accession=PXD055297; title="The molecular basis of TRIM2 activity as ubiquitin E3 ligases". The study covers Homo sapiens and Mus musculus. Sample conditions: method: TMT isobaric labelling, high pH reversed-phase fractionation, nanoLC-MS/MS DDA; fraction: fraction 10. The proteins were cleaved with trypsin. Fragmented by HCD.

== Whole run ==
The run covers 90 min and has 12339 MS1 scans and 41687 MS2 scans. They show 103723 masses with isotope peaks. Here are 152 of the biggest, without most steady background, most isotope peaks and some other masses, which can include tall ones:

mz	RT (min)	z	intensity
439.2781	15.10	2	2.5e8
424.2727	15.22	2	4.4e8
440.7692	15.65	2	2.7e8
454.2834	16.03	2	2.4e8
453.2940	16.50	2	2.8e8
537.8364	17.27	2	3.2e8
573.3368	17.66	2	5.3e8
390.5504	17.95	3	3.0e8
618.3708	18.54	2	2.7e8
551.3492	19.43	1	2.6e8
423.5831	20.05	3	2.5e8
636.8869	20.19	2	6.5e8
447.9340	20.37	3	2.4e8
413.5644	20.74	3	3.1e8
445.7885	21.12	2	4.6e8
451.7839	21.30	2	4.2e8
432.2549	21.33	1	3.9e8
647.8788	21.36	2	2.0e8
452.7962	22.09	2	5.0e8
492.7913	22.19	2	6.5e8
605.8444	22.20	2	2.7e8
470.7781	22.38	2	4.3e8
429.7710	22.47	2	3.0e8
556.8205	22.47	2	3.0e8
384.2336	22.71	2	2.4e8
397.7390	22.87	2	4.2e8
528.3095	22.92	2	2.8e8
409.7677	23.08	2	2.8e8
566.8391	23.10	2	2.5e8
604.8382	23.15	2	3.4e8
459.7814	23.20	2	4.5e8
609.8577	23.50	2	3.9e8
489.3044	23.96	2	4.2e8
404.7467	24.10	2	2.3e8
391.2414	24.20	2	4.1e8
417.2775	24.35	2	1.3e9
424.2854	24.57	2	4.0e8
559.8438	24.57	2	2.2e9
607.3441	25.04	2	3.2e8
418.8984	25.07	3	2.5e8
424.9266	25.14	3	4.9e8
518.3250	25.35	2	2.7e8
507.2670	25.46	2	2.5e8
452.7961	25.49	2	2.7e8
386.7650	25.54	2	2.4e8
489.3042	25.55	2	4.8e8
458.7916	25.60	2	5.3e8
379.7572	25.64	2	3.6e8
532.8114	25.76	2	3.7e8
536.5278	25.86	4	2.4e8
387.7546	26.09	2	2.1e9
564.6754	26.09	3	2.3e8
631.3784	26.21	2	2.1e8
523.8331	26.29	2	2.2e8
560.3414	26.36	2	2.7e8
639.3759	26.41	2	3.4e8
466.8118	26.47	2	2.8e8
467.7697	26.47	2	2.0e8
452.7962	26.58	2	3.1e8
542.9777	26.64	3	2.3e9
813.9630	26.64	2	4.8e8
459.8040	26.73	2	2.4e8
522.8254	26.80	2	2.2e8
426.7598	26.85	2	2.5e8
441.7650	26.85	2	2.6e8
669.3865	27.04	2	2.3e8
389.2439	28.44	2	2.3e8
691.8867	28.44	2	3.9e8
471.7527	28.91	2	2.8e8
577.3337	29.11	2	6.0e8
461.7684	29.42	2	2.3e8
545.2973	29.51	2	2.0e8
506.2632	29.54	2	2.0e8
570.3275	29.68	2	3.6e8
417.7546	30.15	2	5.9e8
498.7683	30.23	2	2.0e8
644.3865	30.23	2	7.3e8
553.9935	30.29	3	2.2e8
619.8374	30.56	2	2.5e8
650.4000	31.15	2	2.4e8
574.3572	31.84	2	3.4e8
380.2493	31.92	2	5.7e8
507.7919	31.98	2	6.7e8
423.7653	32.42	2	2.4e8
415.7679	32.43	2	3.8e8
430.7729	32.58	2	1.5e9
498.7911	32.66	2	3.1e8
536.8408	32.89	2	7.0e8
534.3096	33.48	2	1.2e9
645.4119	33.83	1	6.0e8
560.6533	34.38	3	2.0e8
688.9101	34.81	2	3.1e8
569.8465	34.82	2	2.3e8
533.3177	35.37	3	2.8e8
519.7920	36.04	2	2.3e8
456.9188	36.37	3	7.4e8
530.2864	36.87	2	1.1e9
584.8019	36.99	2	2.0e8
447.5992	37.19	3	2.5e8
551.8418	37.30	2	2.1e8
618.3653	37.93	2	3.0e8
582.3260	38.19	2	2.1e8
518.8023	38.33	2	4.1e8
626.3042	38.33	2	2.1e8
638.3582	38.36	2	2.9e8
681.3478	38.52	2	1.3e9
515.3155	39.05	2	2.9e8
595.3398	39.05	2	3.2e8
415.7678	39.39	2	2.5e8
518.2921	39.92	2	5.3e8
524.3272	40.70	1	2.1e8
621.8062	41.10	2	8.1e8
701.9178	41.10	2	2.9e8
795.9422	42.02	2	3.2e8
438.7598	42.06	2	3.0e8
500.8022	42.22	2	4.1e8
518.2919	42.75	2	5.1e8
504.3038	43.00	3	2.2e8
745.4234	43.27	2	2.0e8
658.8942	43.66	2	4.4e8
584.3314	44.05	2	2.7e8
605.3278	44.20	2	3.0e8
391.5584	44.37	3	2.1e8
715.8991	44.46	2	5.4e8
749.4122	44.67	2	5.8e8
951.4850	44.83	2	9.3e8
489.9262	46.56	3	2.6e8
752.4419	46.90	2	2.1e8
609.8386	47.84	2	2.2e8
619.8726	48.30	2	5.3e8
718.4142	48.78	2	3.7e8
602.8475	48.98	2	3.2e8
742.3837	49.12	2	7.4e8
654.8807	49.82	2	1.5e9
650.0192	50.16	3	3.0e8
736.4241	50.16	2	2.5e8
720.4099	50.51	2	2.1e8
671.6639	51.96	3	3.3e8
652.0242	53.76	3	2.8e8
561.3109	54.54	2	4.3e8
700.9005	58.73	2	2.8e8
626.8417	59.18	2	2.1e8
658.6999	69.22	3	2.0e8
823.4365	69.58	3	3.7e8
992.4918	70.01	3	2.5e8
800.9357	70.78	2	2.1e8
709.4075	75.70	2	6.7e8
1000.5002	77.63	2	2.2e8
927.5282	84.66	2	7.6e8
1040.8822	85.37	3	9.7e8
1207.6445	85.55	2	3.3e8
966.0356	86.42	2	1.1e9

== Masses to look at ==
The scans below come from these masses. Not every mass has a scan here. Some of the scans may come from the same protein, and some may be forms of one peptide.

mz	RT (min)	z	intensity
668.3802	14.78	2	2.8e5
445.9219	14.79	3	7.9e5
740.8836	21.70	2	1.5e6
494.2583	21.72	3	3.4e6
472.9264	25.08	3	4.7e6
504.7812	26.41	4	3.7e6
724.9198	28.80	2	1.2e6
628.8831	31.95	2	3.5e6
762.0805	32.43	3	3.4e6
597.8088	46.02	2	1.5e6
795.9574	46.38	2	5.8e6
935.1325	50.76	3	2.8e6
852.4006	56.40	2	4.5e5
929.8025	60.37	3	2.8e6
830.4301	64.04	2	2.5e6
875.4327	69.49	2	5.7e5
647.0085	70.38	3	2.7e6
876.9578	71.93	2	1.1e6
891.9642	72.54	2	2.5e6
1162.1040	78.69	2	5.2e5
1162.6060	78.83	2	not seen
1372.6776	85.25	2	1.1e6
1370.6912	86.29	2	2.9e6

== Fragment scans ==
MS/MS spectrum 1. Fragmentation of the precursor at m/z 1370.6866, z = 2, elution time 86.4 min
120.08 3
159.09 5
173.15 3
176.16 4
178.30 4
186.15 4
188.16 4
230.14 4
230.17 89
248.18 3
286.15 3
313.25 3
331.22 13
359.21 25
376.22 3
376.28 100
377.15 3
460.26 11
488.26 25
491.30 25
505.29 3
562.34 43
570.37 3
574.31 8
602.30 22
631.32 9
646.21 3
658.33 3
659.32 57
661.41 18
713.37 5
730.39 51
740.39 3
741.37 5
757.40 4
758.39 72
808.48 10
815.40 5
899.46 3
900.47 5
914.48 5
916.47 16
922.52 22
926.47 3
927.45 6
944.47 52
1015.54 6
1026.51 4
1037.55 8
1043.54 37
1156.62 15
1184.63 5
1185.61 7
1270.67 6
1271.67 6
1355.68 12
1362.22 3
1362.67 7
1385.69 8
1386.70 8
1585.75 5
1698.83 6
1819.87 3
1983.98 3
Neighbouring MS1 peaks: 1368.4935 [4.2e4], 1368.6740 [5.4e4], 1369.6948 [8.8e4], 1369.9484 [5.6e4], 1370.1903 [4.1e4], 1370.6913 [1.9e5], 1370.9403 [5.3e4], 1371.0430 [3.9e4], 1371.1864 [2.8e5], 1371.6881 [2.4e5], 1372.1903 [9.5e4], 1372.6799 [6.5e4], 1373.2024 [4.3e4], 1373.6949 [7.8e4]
Leading candidate: [+229.1629]-EENGVWVLNDGNFDNFVADK[+229.1629] [0.99]
Source protein: Protein disulfide-isomerase A4 (Pdia4, P08003)
Fragment annotation: y1 (376.28); cleaved tag (230.17); b5 (758.39); b4 (659.32); b6 (944.47); a5 (730.39); y3 (562.34); b7 (1043.54); y2 (491.30); b1 (359.21); b2 (488.26); y6 (922.52); b3 (602.30); y4 (661.41); a6 (916.47); b8 (1156.62); a1 (331.22); y10 (1355.68); a2 (460.26); y5 (808.48); a4 (631.32); b10 13C (1386.70); a3 (574.31); b10 (1385.69); y7 (1037.55); a7 (1015.54); b9 13C (1271.67); b6-17 (927.45); b9 (1270.67); b5-17 (741.37); immonium W (159.09); y8 (1184.63); b7-17 (1026.51); internal VW (286.15); b5-18 (740.39); immonium F (120.08); internal NFD (377.15)

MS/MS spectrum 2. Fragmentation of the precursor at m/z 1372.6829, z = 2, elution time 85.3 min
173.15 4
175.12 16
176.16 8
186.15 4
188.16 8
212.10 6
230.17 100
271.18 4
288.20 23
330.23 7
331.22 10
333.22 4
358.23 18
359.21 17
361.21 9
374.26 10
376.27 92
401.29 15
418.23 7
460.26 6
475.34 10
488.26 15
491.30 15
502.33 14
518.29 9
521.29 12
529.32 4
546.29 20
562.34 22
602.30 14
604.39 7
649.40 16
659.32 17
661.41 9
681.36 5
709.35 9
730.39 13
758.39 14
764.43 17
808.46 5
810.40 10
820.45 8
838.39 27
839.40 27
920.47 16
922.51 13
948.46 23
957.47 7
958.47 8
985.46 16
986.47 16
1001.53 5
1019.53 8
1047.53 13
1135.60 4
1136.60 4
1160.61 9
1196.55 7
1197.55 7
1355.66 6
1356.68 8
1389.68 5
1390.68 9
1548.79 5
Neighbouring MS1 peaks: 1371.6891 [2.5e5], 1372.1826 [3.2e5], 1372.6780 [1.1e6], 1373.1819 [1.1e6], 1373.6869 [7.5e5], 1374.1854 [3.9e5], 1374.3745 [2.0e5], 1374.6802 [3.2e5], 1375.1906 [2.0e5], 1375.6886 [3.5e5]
Compared with scan 1, the neutral mass is about 3.99 Da heavier. Shared peaks include scan 1's b4, b5, y1, y2, y3, y4, y6 and y10. Moved by the same mass: that scan's b6 to 948.46, b7 to 1047.53, b8 to 1160.61, b10 to 1389.68.
Leading candidate: [+229.1629]-EENGVW[+3.9949]VLNDGNFDNFVADK[+229.1629] [0.90]
Source protein: Protein disulfide-isomerase A4 (Pdia4, P08003)
Fragment annotation: cleaved tag (230.17); y1 (376.27); b6 (948.46); y3 (562.34); b1 (359.21); b4 (659.32); a6 (920.47); y2 (491.30); b2 (488.26); b5 (758.39); b3 (602.30); a5 (730.39); b7 (1047.53); y6 (922.51); a1 (331.22); y4 (661.41); b8 (1160.61); y7-18 (1019.53); y10 (1355.66); a2 (460.26); b10 (1389.68)

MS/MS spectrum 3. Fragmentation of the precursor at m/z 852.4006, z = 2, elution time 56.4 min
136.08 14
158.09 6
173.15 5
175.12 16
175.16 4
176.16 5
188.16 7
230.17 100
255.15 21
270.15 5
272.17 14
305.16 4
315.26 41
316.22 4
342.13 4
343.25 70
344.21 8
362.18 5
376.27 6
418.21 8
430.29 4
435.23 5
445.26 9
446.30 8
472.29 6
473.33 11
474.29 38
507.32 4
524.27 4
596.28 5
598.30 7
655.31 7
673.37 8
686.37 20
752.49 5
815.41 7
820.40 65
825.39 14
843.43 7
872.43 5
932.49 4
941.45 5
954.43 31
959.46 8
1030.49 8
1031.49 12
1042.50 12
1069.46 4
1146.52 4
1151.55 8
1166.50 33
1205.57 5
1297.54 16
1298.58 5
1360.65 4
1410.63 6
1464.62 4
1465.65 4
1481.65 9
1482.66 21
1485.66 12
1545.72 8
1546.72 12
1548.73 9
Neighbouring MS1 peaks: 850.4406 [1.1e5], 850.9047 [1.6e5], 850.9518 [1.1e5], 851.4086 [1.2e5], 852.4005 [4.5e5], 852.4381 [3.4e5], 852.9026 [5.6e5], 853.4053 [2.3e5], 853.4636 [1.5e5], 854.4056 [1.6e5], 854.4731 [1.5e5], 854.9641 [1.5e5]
Leading candidate: [+229.1629]-LMPDEGSM[+15.9949]YYPR [0.99]
Source protein: Ganglioside-induced differentiation-associated protein 1 (Gdap1, O88741)
Fragment annotation: cleaved tag (230.17); b1 (343.25); parent-64^2 (820.40); a1 (315.26); b2 (474.29); y10-64 (1166.50); y8-64 (954.43); y2-17 (255.15); b4 (686.37); y1 (175.12); y11-64 (1297.54); immonium Y (136.08); y2 (272.17); y7-64 (825.39); b8-64 (1042.50); y3-17 (418.21); b7 (959.46); a2 (446.30); y4 (598.30); b5 (815.41); y1-17 (158.09); b7-18 (941.45); y3 (435.23); b9-64 (1205.57); b6 (872.43); y9-64 (1069.46); internal PDE (342.13)

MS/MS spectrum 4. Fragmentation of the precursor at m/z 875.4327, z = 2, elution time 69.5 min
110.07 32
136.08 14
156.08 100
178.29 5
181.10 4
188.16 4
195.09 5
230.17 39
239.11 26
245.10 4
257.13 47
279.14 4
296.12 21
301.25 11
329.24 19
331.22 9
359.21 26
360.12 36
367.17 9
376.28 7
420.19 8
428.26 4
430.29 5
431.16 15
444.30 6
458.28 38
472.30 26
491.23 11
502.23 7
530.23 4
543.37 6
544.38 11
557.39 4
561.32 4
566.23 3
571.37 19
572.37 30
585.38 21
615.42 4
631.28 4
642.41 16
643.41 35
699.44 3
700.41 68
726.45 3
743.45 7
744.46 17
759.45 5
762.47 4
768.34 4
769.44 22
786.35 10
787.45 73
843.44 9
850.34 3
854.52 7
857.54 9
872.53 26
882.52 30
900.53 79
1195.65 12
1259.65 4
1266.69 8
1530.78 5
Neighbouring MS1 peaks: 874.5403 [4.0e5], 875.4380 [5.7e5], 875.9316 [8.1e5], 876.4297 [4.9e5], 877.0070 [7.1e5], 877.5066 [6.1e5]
Leading candidate: [+229.1629]-ELLDSLPM[+15.9949]DAYTH [0.98]
Source protein: Ganglioside-induced differentiation-associated protein 1 (Gdap1, O88741)
Fragment annotation: y1 (156.08); b6 (900.53); b5 (787.45); b4 (700.41); y2 (257.13); cleaved tag (230.17); internal PM[+15.9949]D (360.12); immonium H (110.07); b6-18 (882.52); a6 (872.53); y2-18 (239.11); b1 (359.21); b2 (472.30); b5-18 (769.44); b3 (585.38); internal PM[+15.9949]DA (431.16); immonium Y (136.08); b9-64 (1195.65); y4 (491.23); y7-64 (786.35); a1 (331.22); y3 (420.19); a2 (444.30); a5 (759.45); b9 (1259.65); a3 (557.39); internal PM[+15.9949] (245.10); y7 (850.34)

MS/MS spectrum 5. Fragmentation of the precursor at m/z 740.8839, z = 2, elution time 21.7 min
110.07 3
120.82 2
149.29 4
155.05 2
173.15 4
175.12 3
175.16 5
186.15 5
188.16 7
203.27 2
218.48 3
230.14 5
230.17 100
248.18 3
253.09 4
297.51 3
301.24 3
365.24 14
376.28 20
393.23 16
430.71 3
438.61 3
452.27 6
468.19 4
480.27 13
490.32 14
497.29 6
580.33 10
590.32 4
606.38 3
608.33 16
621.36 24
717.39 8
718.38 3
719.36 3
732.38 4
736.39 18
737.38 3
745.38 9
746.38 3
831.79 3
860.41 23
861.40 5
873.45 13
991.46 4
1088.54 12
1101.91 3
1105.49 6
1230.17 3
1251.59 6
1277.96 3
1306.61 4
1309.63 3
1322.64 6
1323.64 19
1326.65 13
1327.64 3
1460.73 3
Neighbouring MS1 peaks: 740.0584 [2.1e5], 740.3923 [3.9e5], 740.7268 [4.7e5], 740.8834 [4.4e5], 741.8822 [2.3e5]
Leading candidate: [+229.1629]-YSQHDMNK[+229.1629] [0.99]
Source protein: Annexin A1 (Anxa1, P10107)
Fragment annotation: cleaved tag (230.17); y3 (621.36); b5 (860.41); y1 (376.28); y4 (736.39); b1 (393.23); b3 (608.33); y2 (490.32); a1 (365.24); y5 (873.45); b2 (480.27); y7 (1088.54); a3 (580.33); b4 (745.38); a4 (717.39); b7 (1105.49); a2 (452.27); b3-18 (590.32); internal HD (253.09); internal SQHD (468.19); parent-17^2 (732.38); b6 (991.46); immonium H (110.07); y4-18 (718.38); y4-17 (719.36); b5^2 (430.71)

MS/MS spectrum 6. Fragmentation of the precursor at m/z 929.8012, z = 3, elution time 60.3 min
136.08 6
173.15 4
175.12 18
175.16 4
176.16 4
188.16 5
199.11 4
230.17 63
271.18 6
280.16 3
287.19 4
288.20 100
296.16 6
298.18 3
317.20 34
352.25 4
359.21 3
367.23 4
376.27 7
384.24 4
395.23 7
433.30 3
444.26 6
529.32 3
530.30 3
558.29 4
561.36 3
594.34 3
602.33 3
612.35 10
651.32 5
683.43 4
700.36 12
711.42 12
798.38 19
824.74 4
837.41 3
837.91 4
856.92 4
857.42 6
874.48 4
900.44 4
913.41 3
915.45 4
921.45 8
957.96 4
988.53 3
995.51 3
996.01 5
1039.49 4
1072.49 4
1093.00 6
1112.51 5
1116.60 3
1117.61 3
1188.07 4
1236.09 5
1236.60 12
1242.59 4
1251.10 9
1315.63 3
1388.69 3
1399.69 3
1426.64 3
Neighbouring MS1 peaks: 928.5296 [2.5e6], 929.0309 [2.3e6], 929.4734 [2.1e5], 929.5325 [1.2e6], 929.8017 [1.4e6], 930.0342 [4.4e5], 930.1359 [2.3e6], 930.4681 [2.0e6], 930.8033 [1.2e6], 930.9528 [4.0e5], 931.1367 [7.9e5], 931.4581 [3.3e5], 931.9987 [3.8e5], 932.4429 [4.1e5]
Leading candidate: [+229.1629]-SPPTVYNSPTDK[+229.1629]EDYMTDLR [0.99]
Source protein: Transmembrane protein 209 (Tmem209, Q8BRG8)
Fragment annotation: y2 (288.20); cleaved tag (230.17); b1 (317.20); y6 (798.38); y1 (175.12); b5 (711.42); y19^2 13C (1236.60); y9^2 (700.36); b4 (612.35); internal PPTV (395.23); immonium Y (136.08); internal PPT (296.16); y2-17 (271.18); y12^2 13C (857.42); y19^2 (1236.09); b14^2 13C (996.01); a5 (683.43); internal PPTVY (558.29); internal PT (199.11); y12^2 (856.92); b6 (874.48); y13^2 (900.44); y7 (913.41); internal DK[+229.1629]E (602.33); internal PTV-18 (280.16); b4-18 (594.34); b14^2 (995.51); y9 (1399.69); b11 (1388.69); internal PTV (298.18); b7 (988.53)

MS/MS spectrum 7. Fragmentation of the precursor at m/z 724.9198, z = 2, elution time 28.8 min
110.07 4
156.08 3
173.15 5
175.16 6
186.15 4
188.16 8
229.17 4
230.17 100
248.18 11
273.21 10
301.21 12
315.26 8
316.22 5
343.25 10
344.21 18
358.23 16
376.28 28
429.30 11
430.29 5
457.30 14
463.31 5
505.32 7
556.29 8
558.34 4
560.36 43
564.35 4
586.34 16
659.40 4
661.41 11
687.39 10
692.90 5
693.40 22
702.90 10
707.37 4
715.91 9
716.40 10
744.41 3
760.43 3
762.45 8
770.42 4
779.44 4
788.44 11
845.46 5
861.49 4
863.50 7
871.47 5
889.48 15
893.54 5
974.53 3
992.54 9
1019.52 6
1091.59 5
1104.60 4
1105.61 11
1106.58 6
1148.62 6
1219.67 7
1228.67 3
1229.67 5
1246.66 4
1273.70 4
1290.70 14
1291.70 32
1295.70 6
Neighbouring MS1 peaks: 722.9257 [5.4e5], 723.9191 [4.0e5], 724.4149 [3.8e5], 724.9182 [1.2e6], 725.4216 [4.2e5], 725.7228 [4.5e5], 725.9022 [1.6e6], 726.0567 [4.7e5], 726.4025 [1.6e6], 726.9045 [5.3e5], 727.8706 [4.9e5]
Leading candidate: [+229.1629]-AGVETTTPSK[+229.1629] [0.99]
Source protein: Immunoglobulin lambda constant 2 (IGLC2, P0DOY2, Homo sapiens) (or a close relative)
Fragment annotation: cleaved tag (230.17); y3 (560.36); y1 (376.28); b2 (358.23); b4 (586.34); b7 (889.48); b3 (457.30); b1 (301.21); a3 (429.30); b6 (788.44); y4 (661.41); b5 (687.39); a1 (273.21); parent-18^2 (715.91); y7 (992.54); y5 (762.45); y6 (863.50); y9 (1148.62); b7-18 (871.47); y2 (463.31); a4 (558.34); b6-18 (770.42); a7 (861.49); a5 (659.40); y7-18 (974.53)
Likely co-fragmented peptide: [+229.1629]-NPDLSQTSK[+229.1629] (2+), giving b3 (556.29); y3 (564.35); y5 (779.44); y8 (1104.60)

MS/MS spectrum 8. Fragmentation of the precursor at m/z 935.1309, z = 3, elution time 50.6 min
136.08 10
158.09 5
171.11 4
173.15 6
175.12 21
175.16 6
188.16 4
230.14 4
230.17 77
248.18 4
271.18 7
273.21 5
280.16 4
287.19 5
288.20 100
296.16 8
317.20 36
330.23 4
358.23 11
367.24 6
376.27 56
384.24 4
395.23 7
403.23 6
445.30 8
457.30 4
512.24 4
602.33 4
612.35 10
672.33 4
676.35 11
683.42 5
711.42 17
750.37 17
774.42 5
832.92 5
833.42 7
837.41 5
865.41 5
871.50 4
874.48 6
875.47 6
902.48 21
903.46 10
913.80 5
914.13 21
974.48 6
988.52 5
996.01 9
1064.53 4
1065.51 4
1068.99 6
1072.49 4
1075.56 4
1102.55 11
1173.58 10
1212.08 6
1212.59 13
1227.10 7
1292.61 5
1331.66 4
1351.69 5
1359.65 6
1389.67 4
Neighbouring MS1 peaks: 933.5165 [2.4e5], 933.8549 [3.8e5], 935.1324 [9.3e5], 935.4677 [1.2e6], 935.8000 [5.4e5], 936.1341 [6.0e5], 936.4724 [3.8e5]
Against scan 6, this peptide measures about 15.99 Da heavier. Shared peaks include scan 6's b1, b4, b5, b6, b7, y1 and y2.
Leading candidate: [+229.1629]-SPPTVYNSPTDK[+229.1629]EDYM[+15.9949]TDLR [0.90]
Source protein: Transmembrane protein 209 (Tmem209, Q8BRG8)
Fragment annotation: y2 (288.20); cleaved tag (230.17); b1 (317.20); y1 (175.12); b5 (711.42); y6-64 (750.37); b4 (612.35); immonium Y (136.08); internal PPT (296.16); internal PPTV (395.23); y2-17 (271.18); y3 (403.23); b6 (874.48); parent-64^3 (913.80); b7 (988.52); y1-17 (158.09); internal PPTVYN (672.33); internal DK[+229.1629]E (602.33); b8 (1075.56)

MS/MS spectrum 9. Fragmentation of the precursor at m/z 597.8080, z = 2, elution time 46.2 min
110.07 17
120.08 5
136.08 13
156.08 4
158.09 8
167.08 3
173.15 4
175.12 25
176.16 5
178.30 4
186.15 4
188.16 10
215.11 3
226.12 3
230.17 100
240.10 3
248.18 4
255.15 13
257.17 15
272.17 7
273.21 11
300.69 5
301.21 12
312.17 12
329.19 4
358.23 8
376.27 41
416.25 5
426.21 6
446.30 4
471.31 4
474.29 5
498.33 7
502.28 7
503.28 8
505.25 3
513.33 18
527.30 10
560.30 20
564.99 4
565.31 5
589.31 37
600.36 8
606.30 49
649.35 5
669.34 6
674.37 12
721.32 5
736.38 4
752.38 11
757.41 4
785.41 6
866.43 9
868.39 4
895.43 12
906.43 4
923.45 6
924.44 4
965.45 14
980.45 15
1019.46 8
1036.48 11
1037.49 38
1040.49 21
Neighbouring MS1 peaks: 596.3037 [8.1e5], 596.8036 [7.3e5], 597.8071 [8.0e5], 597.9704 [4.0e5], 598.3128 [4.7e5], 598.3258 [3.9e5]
Leading candidate: [+229.1629]-PFDYNGPR [0.99]
Source protein: Protein disulfide-isomerase A4 (Pdia4, P08003)
Fragment annotation: cleaved tag (230.17); y5 (606.30); b3 (589.31); y1 (175.12); immonium Y (136.08); y2-17 (255.15); y3-17 (312.17); b4 (752.38); b5 (866.43); y1-17 (158.09); y2 (272.17); y4-17 (426.21); b6 (923.45); immonium F (120.08); b2 (474.29); y6 (721.32); y3 (329.19); a2 (446.30); b6-17 (906.43); y7 (868.39)

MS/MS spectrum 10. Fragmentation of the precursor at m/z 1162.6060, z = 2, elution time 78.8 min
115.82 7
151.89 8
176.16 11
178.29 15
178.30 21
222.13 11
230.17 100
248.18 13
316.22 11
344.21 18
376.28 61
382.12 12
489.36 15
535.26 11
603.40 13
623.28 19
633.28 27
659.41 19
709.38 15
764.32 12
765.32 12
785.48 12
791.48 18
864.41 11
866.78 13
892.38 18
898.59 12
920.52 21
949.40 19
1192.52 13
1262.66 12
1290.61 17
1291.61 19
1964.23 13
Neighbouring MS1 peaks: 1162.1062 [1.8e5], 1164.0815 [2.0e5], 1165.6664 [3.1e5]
Leading candidate: [+229.1629]-NEC[+57.0215]MQGLEVIESTNLK[+229.1629] as its M+1 isotope [0.99]
Source protein: Transformation/transcription domain-associated protein (TRRAP, Q9Y4A5, Homo sapiens)
Fragment annotation: cleaved tag (230.17); y1 (376.28); b3 (633.28); y6 (920.52); b6 (949.40); b9 13C (1291.61); b5 (892.38); y5 (791.48); b1 (344.21); b9 (1290.61); y2 (489.36); y3 (603.40); b4 13C (765.32); b4 (764.32); a1 (316.22)

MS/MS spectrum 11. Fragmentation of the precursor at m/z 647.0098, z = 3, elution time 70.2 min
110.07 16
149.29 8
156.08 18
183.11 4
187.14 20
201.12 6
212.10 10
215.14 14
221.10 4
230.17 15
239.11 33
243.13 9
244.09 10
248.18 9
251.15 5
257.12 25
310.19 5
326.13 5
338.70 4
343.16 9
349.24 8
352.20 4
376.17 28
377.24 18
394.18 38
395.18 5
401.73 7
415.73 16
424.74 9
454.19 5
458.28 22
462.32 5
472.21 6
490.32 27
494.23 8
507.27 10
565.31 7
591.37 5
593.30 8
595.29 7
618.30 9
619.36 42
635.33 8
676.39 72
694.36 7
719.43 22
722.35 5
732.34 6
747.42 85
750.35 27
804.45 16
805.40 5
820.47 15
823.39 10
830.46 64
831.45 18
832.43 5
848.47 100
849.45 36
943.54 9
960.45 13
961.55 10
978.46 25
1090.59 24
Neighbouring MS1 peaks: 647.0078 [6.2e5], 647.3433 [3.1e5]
Leading candidate: [+229.1629]-FLEGATIEVDQIHTH [0.99]
Source protein: Transformation/transcription domain-associated protein (TRRAP, Q9Y4A5, Homo sapiens)
Fragment annotation: b6 (848.47); b5 (747.42); b4 (676.39); b6-18 (830.46); b3 (619.36); y3 (394.18); y2-18 (239.11); y3-18 (376.17); y6 (750.35); b2 (490.32); y2 (257.12); y8 (978.46); b8 (1090.59); a5 (719.43); internal TI-28 (187.14); b1 (377.24); y1 (156.08); immonium H (110.07); a6 (820.47); cleaved tag (230.17); internal TI (215.14); y8-18 (960.45); internal DQ (244.09); y4 (507.27); b7-18 (943.54); y5-17 (618.30); internal LE (243.13); internal VDQ (343.16); internal DQIH (494.23); y5 (635.33); a1 (349.24); y6-18 (732.34); a3 (591.37); internal IH (251.15); a2 (462.32); internal IHT (352.20)

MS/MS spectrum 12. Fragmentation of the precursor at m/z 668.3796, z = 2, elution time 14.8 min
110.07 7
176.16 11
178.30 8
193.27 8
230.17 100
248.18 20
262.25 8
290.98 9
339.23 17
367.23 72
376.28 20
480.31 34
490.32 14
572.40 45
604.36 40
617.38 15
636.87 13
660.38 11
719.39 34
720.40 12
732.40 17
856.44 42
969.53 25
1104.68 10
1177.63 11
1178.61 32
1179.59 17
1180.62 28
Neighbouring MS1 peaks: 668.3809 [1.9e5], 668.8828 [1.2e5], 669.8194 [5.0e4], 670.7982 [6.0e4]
Leading candidate: [+229.1629]-HIHDNNK[+229.1629] [0.99]
Source protein: Transformation/transcription domain-associated protein (TRRAP, Q9Y4A5, Homo sapiens)
Fragment annotation: cleaved tag (230.17); b1 (367.23); y5 (856.44); y3 (604.36); b2 (480.31); y4 (719.39); y6 (969.53); y1 (376.28); a1 (339.23); b4 (732.40); b3 (617.38); y2 (490.32); immonium H (110.07)

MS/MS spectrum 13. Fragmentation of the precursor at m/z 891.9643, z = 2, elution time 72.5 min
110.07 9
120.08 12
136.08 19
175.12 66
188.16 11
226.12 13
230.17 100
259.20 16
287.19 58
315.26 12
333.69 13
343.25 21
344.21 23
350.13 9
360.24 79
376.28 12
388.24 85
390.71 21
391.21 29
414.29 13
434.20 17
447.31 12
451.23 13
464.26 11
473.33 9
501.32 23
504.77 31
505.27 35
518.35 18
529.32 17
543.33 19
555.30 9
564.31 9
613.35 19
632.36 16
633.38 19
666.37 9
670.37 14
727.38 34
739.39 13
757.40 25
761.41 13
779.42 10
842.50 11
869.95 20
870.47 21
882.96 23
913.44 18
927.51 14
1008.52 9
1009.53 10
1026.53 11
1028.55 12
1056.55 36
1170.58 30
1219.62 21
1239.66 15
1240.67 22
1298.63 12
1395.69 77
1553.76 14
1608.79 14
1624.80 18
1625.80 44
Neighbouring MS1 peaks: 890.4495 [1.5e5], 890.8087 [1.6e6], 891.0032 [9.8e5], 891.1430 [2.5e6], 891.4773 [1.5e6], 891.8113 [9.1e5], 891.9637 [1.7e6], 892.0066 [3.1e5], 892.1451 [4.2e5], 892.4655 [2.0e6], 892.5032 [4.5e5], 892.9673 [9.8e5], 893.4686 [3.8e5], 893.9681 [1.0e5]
Leading candidate: [+229.1629]-GTPQGSLGEYLFER [0.99]
Source protein: a variant or close relative of Ferritin light chain 1 (Ftl1, P29391)
Fragment annotation: cleaved tag (230.17); b2 (388.24); a2 (360.24); y12 (1395.69); y1 (175.12); b1 (287.19); b9 (1056.55); y5 (727.38); y10 (1170.58); b6 (757.40); parent-18^2 (882.96); b10 (1219.62); b4 (613.35); immonium Y (136.08); y7 (913.44); y3-17 (434.20); a1 (259.20); b8 (927.51); b5 (670.37); y3 (451.23); internal PQ (226.12); b6-18 (739.39); y11 (1298.63); immonium F (120.08); a9 (1028.55); y8 (1026.53); y8-18 13C (1009.53); y8-18 (1008.52); y4 (564.31); internal GEY (350.13)

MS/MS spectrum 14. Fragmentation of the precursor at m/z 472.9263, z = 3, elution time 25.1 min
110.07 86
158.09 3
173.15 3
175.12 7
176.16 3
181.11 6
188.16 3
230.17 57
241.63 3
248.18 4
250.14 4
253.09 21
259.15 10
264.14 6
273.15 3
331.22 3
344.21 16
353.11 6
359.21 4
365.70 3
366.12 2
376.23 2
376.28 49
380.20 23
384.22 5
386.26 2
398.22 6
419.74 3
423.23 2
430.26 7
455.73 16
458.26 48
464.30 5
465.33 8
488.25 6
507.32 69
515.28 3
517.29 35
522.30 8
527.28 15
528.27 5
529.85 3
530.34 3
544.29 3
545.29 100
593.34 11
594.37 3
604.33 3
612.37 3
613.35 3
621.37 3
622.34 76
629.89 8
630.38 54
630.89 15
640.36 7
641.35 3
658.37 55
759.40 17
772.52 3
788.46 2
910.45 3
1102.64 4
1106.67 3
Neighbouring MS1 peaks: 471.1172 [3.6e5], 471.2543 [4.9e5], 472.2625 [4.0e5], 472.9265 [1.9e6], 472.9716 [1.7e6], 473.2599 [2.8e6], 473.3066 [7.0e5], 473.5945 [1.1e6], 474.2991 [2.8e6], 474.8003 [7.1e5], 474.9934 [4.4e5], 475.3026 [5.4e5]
Leading candidate: [+229.1629]-NNSLHDMK[+229.1629] [0.99]
Source protein: Transformation/transcription domain-associated protein (TRRAP, Q9Y4A5, Homo sapiens)
Fragment annotation: b3 (545.29); immonium H (110.07); y3 (622.34); y2 (507.32); cleaved tag (230.17); b4 (658.37); y1 (376.28); b2 (458.26); a3 (517.29); y4^2 (380.20); internal HD (253.09); y4 (759.40); b6^2 (455.73); b1 (344.21); b3-18 (527.28); b4-18 (640.36); a2 (430.26); b5^2 (398.22); b4-17 (641.35); b6 (910.45); y3-18 (604.33)

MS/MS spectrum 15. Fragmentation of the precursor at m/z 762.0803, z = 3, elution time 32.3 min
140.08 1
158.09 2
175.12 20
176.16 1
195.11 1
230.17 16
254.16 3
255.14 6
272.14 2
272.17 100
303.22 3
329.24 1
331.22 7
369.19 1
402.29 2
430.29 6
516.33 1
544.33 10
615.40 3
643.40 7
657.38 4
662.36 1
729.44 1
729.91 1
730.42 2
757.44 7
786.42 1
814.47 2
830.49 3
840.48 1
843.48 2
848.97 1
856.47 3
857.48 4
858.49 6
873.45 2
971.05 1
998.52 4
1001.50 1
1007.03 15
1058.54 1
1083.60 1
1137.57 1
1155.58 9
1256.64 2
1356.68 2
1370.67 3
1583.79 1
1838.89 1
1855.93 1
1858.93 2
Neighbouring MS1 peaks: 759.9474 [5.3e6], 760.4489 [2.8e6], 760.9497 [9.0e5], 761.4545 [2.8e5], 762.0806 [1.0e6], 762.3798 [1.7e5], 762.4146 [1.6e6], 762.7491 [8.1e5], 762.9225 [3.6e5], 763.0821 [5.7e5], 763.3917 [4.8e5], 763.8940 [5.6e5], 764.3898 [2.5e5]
Leading candidate: [+229.1629]-TVNVNTPGQSEK[+229.1629]PSDPR [0.99]
Source protein: Zinc finger CCCH domain-containing protein 4 (Zc3h4, Q6ZPZ3)
Fragment annotation: y2 (272.17); y1 (175.12); cleaved tag (230.17); b15^2 (1007.03); b3 (544.33); b4 (643.40); b5 (757.44); b1 (331.22); y2-17 (255.14); b2 (430.29); b6 (858.49); b12^2 (857.48); internal K[+229.1629]PSD (657.38); b15-17^2 (998.52); y2-18 (254.16); a4 (615.40); internal PGQSEK[+229.1629] (856.47); a6 (830.49); a1 (303.22); a2 (402.29); y1-17 (158.09); a3 (516.33); b6-18 (840.48); y3-18 (369.19); b12-17^2 (848.97)

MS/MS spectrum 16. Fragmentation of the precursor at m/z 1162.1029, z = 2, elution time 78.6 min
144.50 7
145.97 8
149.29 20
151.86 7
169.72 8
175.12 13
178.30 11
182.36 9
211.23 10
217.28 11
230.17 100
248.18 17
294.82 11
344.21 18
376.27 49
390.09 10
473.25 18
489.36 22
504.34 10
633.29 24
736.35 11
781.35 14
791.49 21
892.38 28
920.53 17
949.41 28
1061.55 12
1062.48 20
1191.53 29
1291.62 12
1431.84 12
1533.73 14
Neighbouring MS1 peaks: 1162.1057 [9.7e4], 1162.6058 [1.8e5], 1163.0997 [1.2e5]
Leading candidate: [+229.1629]-NEC[+57.0215]MQGLEVIESTNLK[+229.1629] [0.99]
Source protein: Transformation/transcription domain-associated protein (TRRAP, Q9Y4A5, Homo sapiens)
Fragment annotation: cleaved tag (230.17); y1 (376.27); b8 (1191.53); b6 (949.41); b5 (892.38); b3 (633.29); y2 (489.36); y5 (791.49); b7 (1062.48); b2 (473.25); b1 (344.21); y6 (920.53); y11 (1431.84)

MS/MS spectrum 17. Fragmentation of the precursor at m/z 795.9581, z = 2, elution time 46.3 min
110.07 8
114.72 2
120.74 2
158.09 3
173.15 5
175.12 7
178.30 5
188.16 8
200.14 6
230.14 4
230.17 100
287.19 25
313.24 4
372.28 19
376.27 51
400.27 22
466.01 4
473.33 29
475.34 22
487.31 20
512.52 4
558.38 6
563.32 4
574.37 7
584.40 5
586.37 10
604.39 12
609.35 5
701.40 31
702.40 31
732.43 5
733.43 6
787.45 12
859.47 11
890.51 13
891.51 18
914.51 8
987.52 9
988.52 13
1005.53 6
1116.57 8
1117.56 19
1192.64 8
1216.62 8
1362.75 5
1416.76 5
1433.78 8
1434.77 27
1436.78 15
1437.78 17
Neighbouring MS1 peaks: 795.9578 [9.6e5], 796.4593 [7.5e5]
Leading candidate: [+229.1629]-GLSVDSAQEVK[+229.1629] [0.99]
Source protein: Transformation/transcription domain-associated protein (TRRAP, Q9Y4A5, Homo sapiens)
Fragment annotation: cleaved tag (230.17); y1 (376.27); b5 (701.40); b1 (287.19); b2 (400.27); y2 (475.34); b3 (487.31); a2 (372.28); y6 (890.51); parent-17^2 (787.45); y3 (604.39); b7 (859.47); b4 (586.37); b8 (987.52); b9 (1116.57); y7 (1005.53); y4 (732.43)

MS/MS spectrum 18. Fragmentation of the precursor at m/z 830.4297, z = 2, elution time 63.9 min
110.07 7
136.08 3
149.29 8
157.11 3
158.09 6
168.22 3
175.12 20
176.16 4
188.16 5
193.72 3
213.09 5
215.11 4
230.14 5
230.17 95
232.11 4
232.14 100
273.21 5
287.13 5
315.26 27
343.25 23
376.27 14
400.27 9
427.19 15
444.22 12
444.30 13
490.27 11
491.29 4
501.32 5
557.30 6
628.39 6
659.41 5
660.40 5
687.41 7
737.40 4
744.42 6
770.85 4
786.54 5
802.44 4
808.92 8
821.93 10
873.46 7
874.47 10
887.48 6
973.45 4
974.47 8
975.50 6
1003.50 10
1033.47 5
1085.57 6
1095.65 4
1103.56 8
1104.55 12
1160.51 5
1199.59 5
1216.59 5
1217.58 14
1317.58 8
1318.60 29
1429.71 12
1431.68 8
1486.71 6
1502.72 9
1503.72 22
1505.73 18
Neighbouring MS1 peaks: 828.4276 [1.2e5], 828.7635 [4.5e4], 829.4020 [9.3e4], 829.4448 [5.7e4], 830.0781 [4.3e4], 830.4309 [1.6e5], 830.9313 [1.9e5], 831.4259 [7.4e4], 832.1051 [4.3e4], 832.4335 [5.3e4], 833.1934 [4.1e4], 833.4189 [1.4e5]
Leading candidate: [+229.1629]-ITGWGEETLPDGR [0.99]
Source protein: Tubulointerstitial nephritis antigen-like (Tinagl1, Q99JR5)
Fragment annotation: y2 (232.14); cleaved tag (230.17); a1 (315.26); b1 (343.25); y1 (175.12); y4-17 (427.19); b2 (444.30); y4 (444.22); parent-17^2 (821.93); b8 (1103.56); b4 (687.41); b6 (873.46); b5 (744.42); y1-17 (158.09); y5 (557.30); a4 (659.41); b3 (501.32); y2-17 (215.11); y9 (973.45); y1-18 (157.11)

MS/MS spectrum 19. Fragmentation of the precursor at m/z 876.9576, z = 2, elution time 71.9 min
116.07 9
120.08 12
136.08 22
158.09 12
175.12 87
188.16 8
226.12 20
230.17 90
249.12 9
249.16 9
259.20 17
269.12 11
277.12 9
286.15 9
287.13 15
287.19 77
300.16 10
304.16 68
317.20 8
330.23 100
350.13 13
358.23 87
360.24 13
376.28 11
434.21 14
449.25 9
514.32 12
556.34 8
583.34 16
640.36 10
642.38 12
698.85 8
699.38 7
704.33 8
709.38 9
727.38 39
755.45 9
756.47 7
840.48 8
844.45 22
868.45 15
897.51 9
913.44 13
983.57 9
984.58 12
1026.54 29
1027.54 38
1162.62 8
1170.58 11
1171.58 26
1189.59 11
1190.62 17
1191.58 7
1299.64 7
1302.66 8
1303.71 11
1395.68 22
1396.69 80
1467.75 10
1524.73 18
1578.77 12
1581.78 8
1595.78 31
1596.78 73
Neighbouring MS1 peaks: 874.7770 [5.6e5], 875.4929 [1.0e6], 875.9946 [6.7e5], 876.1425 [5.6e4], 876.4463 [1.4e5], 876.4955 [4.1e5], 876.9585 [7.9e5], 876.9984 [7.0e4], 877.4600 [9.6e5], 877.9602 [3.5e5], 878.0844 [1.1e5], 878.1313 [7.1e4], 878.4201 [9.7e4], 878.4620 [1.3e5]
Leading candidate: [+229.1629]-GAPQGSLGEYLFER [0.99]
Source protein: Ferritin light chain 1 (Ftl1, P29391)
Fragment annotation: a2 (330.23); cleaved tag (230.17); y1 (175.12); b2 (358.23); b1 (287.19); y2 (304.16); b6 (727.38); b9 (1026.54); b10-18 (1171.58); immonium Y (136.08); y12 (1395.68); internal PQ (226.12); a1 (259.20); b4 (583.34); y2-17 (287.13); parent-17^2 (868.45); y3-17 (434.21); y7 (913.44); internal GEY (350.13); y1-17 (158.09); immonium F (120.08); b10 (1189.59); y10 (1170.58); internal LGE (300.16); b5 (640.36); b6-18 (709.38); b8 (897.51); internal FE (277.12); internal FE-28 (249.12); y2-18 (286.15); b7 (840.48)

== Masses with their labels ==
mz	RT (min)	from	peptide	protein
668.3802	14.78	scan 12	[+229.1629]-HIHDNNK[+229.1629]	TRRAP
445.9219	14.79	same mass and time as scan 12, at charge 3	[+229.1629]-HIHDNNK[+229.1629]	TRRAP
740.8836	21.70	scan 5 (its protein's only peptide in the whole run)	[+229.1629]-YSQHDMNK[+229.1629]	Anxa1 (rests on one peptide)
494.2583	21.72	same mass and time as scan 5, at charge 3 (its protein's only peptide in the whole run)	[+229.1629]-YSQHDMNK[+229.1629]	Anxa1 (rests on one peptide)
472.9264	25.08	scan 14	[+229.1629]-NNSLHDMK[+229.1629]	TRRAP
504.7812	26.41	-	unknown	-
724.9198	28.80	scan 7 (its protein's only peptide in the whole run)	[+229.1629]-AGVETTTPSK[+229.1629]	IGLC2 (or a close relative) (rests on one peptide)
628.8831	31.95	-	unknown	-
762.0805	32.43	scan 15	[+229.1629]-TVNVNTPGQSEK[+229.1629]PSDPR	Zc3h4
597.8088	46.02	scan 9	[+229.1629]-PFDYNGPR	Pdia4
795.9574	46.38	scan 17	[+229.1629]-GLSVDSAQEVK[+229.1629]	TRRAP
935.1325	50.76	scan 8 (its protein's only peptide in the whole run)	[+229.1629]-SPPTVYNSPTDK[+229.1629]EDYM[+15.9949]TDLR	Tmem209 (rests on one peptide)
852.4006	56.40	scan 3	[+229.1629]-LMPDEGSM[+15.9949]YYPR	Gdap1
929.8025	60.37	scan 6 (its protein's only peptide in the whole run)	[+229.1629]-SPPTVYNSPTDK[+229.1629]EDYMTDLR	Tmem209 (rests on one peptide)
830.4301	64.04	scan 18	[+229.1629]-ITGWGEETLPDGR	Tinagl1
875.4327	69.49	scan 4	[+229.1629]-ELLDSLPM[+15.9949]DAYTH	Gdap1
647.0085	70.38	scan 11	[+229.1629]-FLEGATIEVDQIHTH	TRRAP
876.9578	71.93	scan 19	[+229.1629]-GAPQGSLGEYLFER	Ftl1
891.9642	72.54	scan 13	[+229.1629]-GTPQGSLGEYLFER	a variant or close relative of Ftl1
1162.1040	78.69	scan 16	[+229.1629]-NEC[+57.0215]MQGLEVIESTNLK[+229.1629]	TRRAP
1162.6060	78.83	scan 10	[+229.1629]-NEC[+57.0215]MQGLEVIESTNLK[+229.1629] as its M+1 isotope	TRRAP
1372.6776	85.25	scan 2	[+229.1629]-EENGVW[+3.9949]VLNDGNFDNFVADK[+229.1629]	Pdia4
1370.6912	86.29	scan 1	[+229.1629]-EENGVWVLNDGNFDNFVADK[+229.1629]	Pdia4

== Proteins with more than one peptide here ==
- Scans 1, 2 and 9: 2 peptides of Protein disulfide-isomerase A4 (Pdia4, P08003). These scans cover residues 53-72 and 256-263 of its 638 residues.
- Scans 3 and 4: 2 peptides of Ganglioside-induced differentiation-associated protein 1 (Gdap1, O88741). These scans cover residues 109-120 and 126-138 of its 358 residues.
- Scans 10, 11, 12, 14, 16 and 17: 5 peptides of Transformation/transcription domain-associated protein (TRRAP, Q9Y4A5, Homo sapiens). These scans cover residues 1412-1426, 1846-1852, 2049-2059, 2961-2968 and 3096-3111 of its 3859 residues.
- Scans 13 and 19: 2 peptides of Ferritin light chain 1 (Ftl1, P29391) or of its close relatives.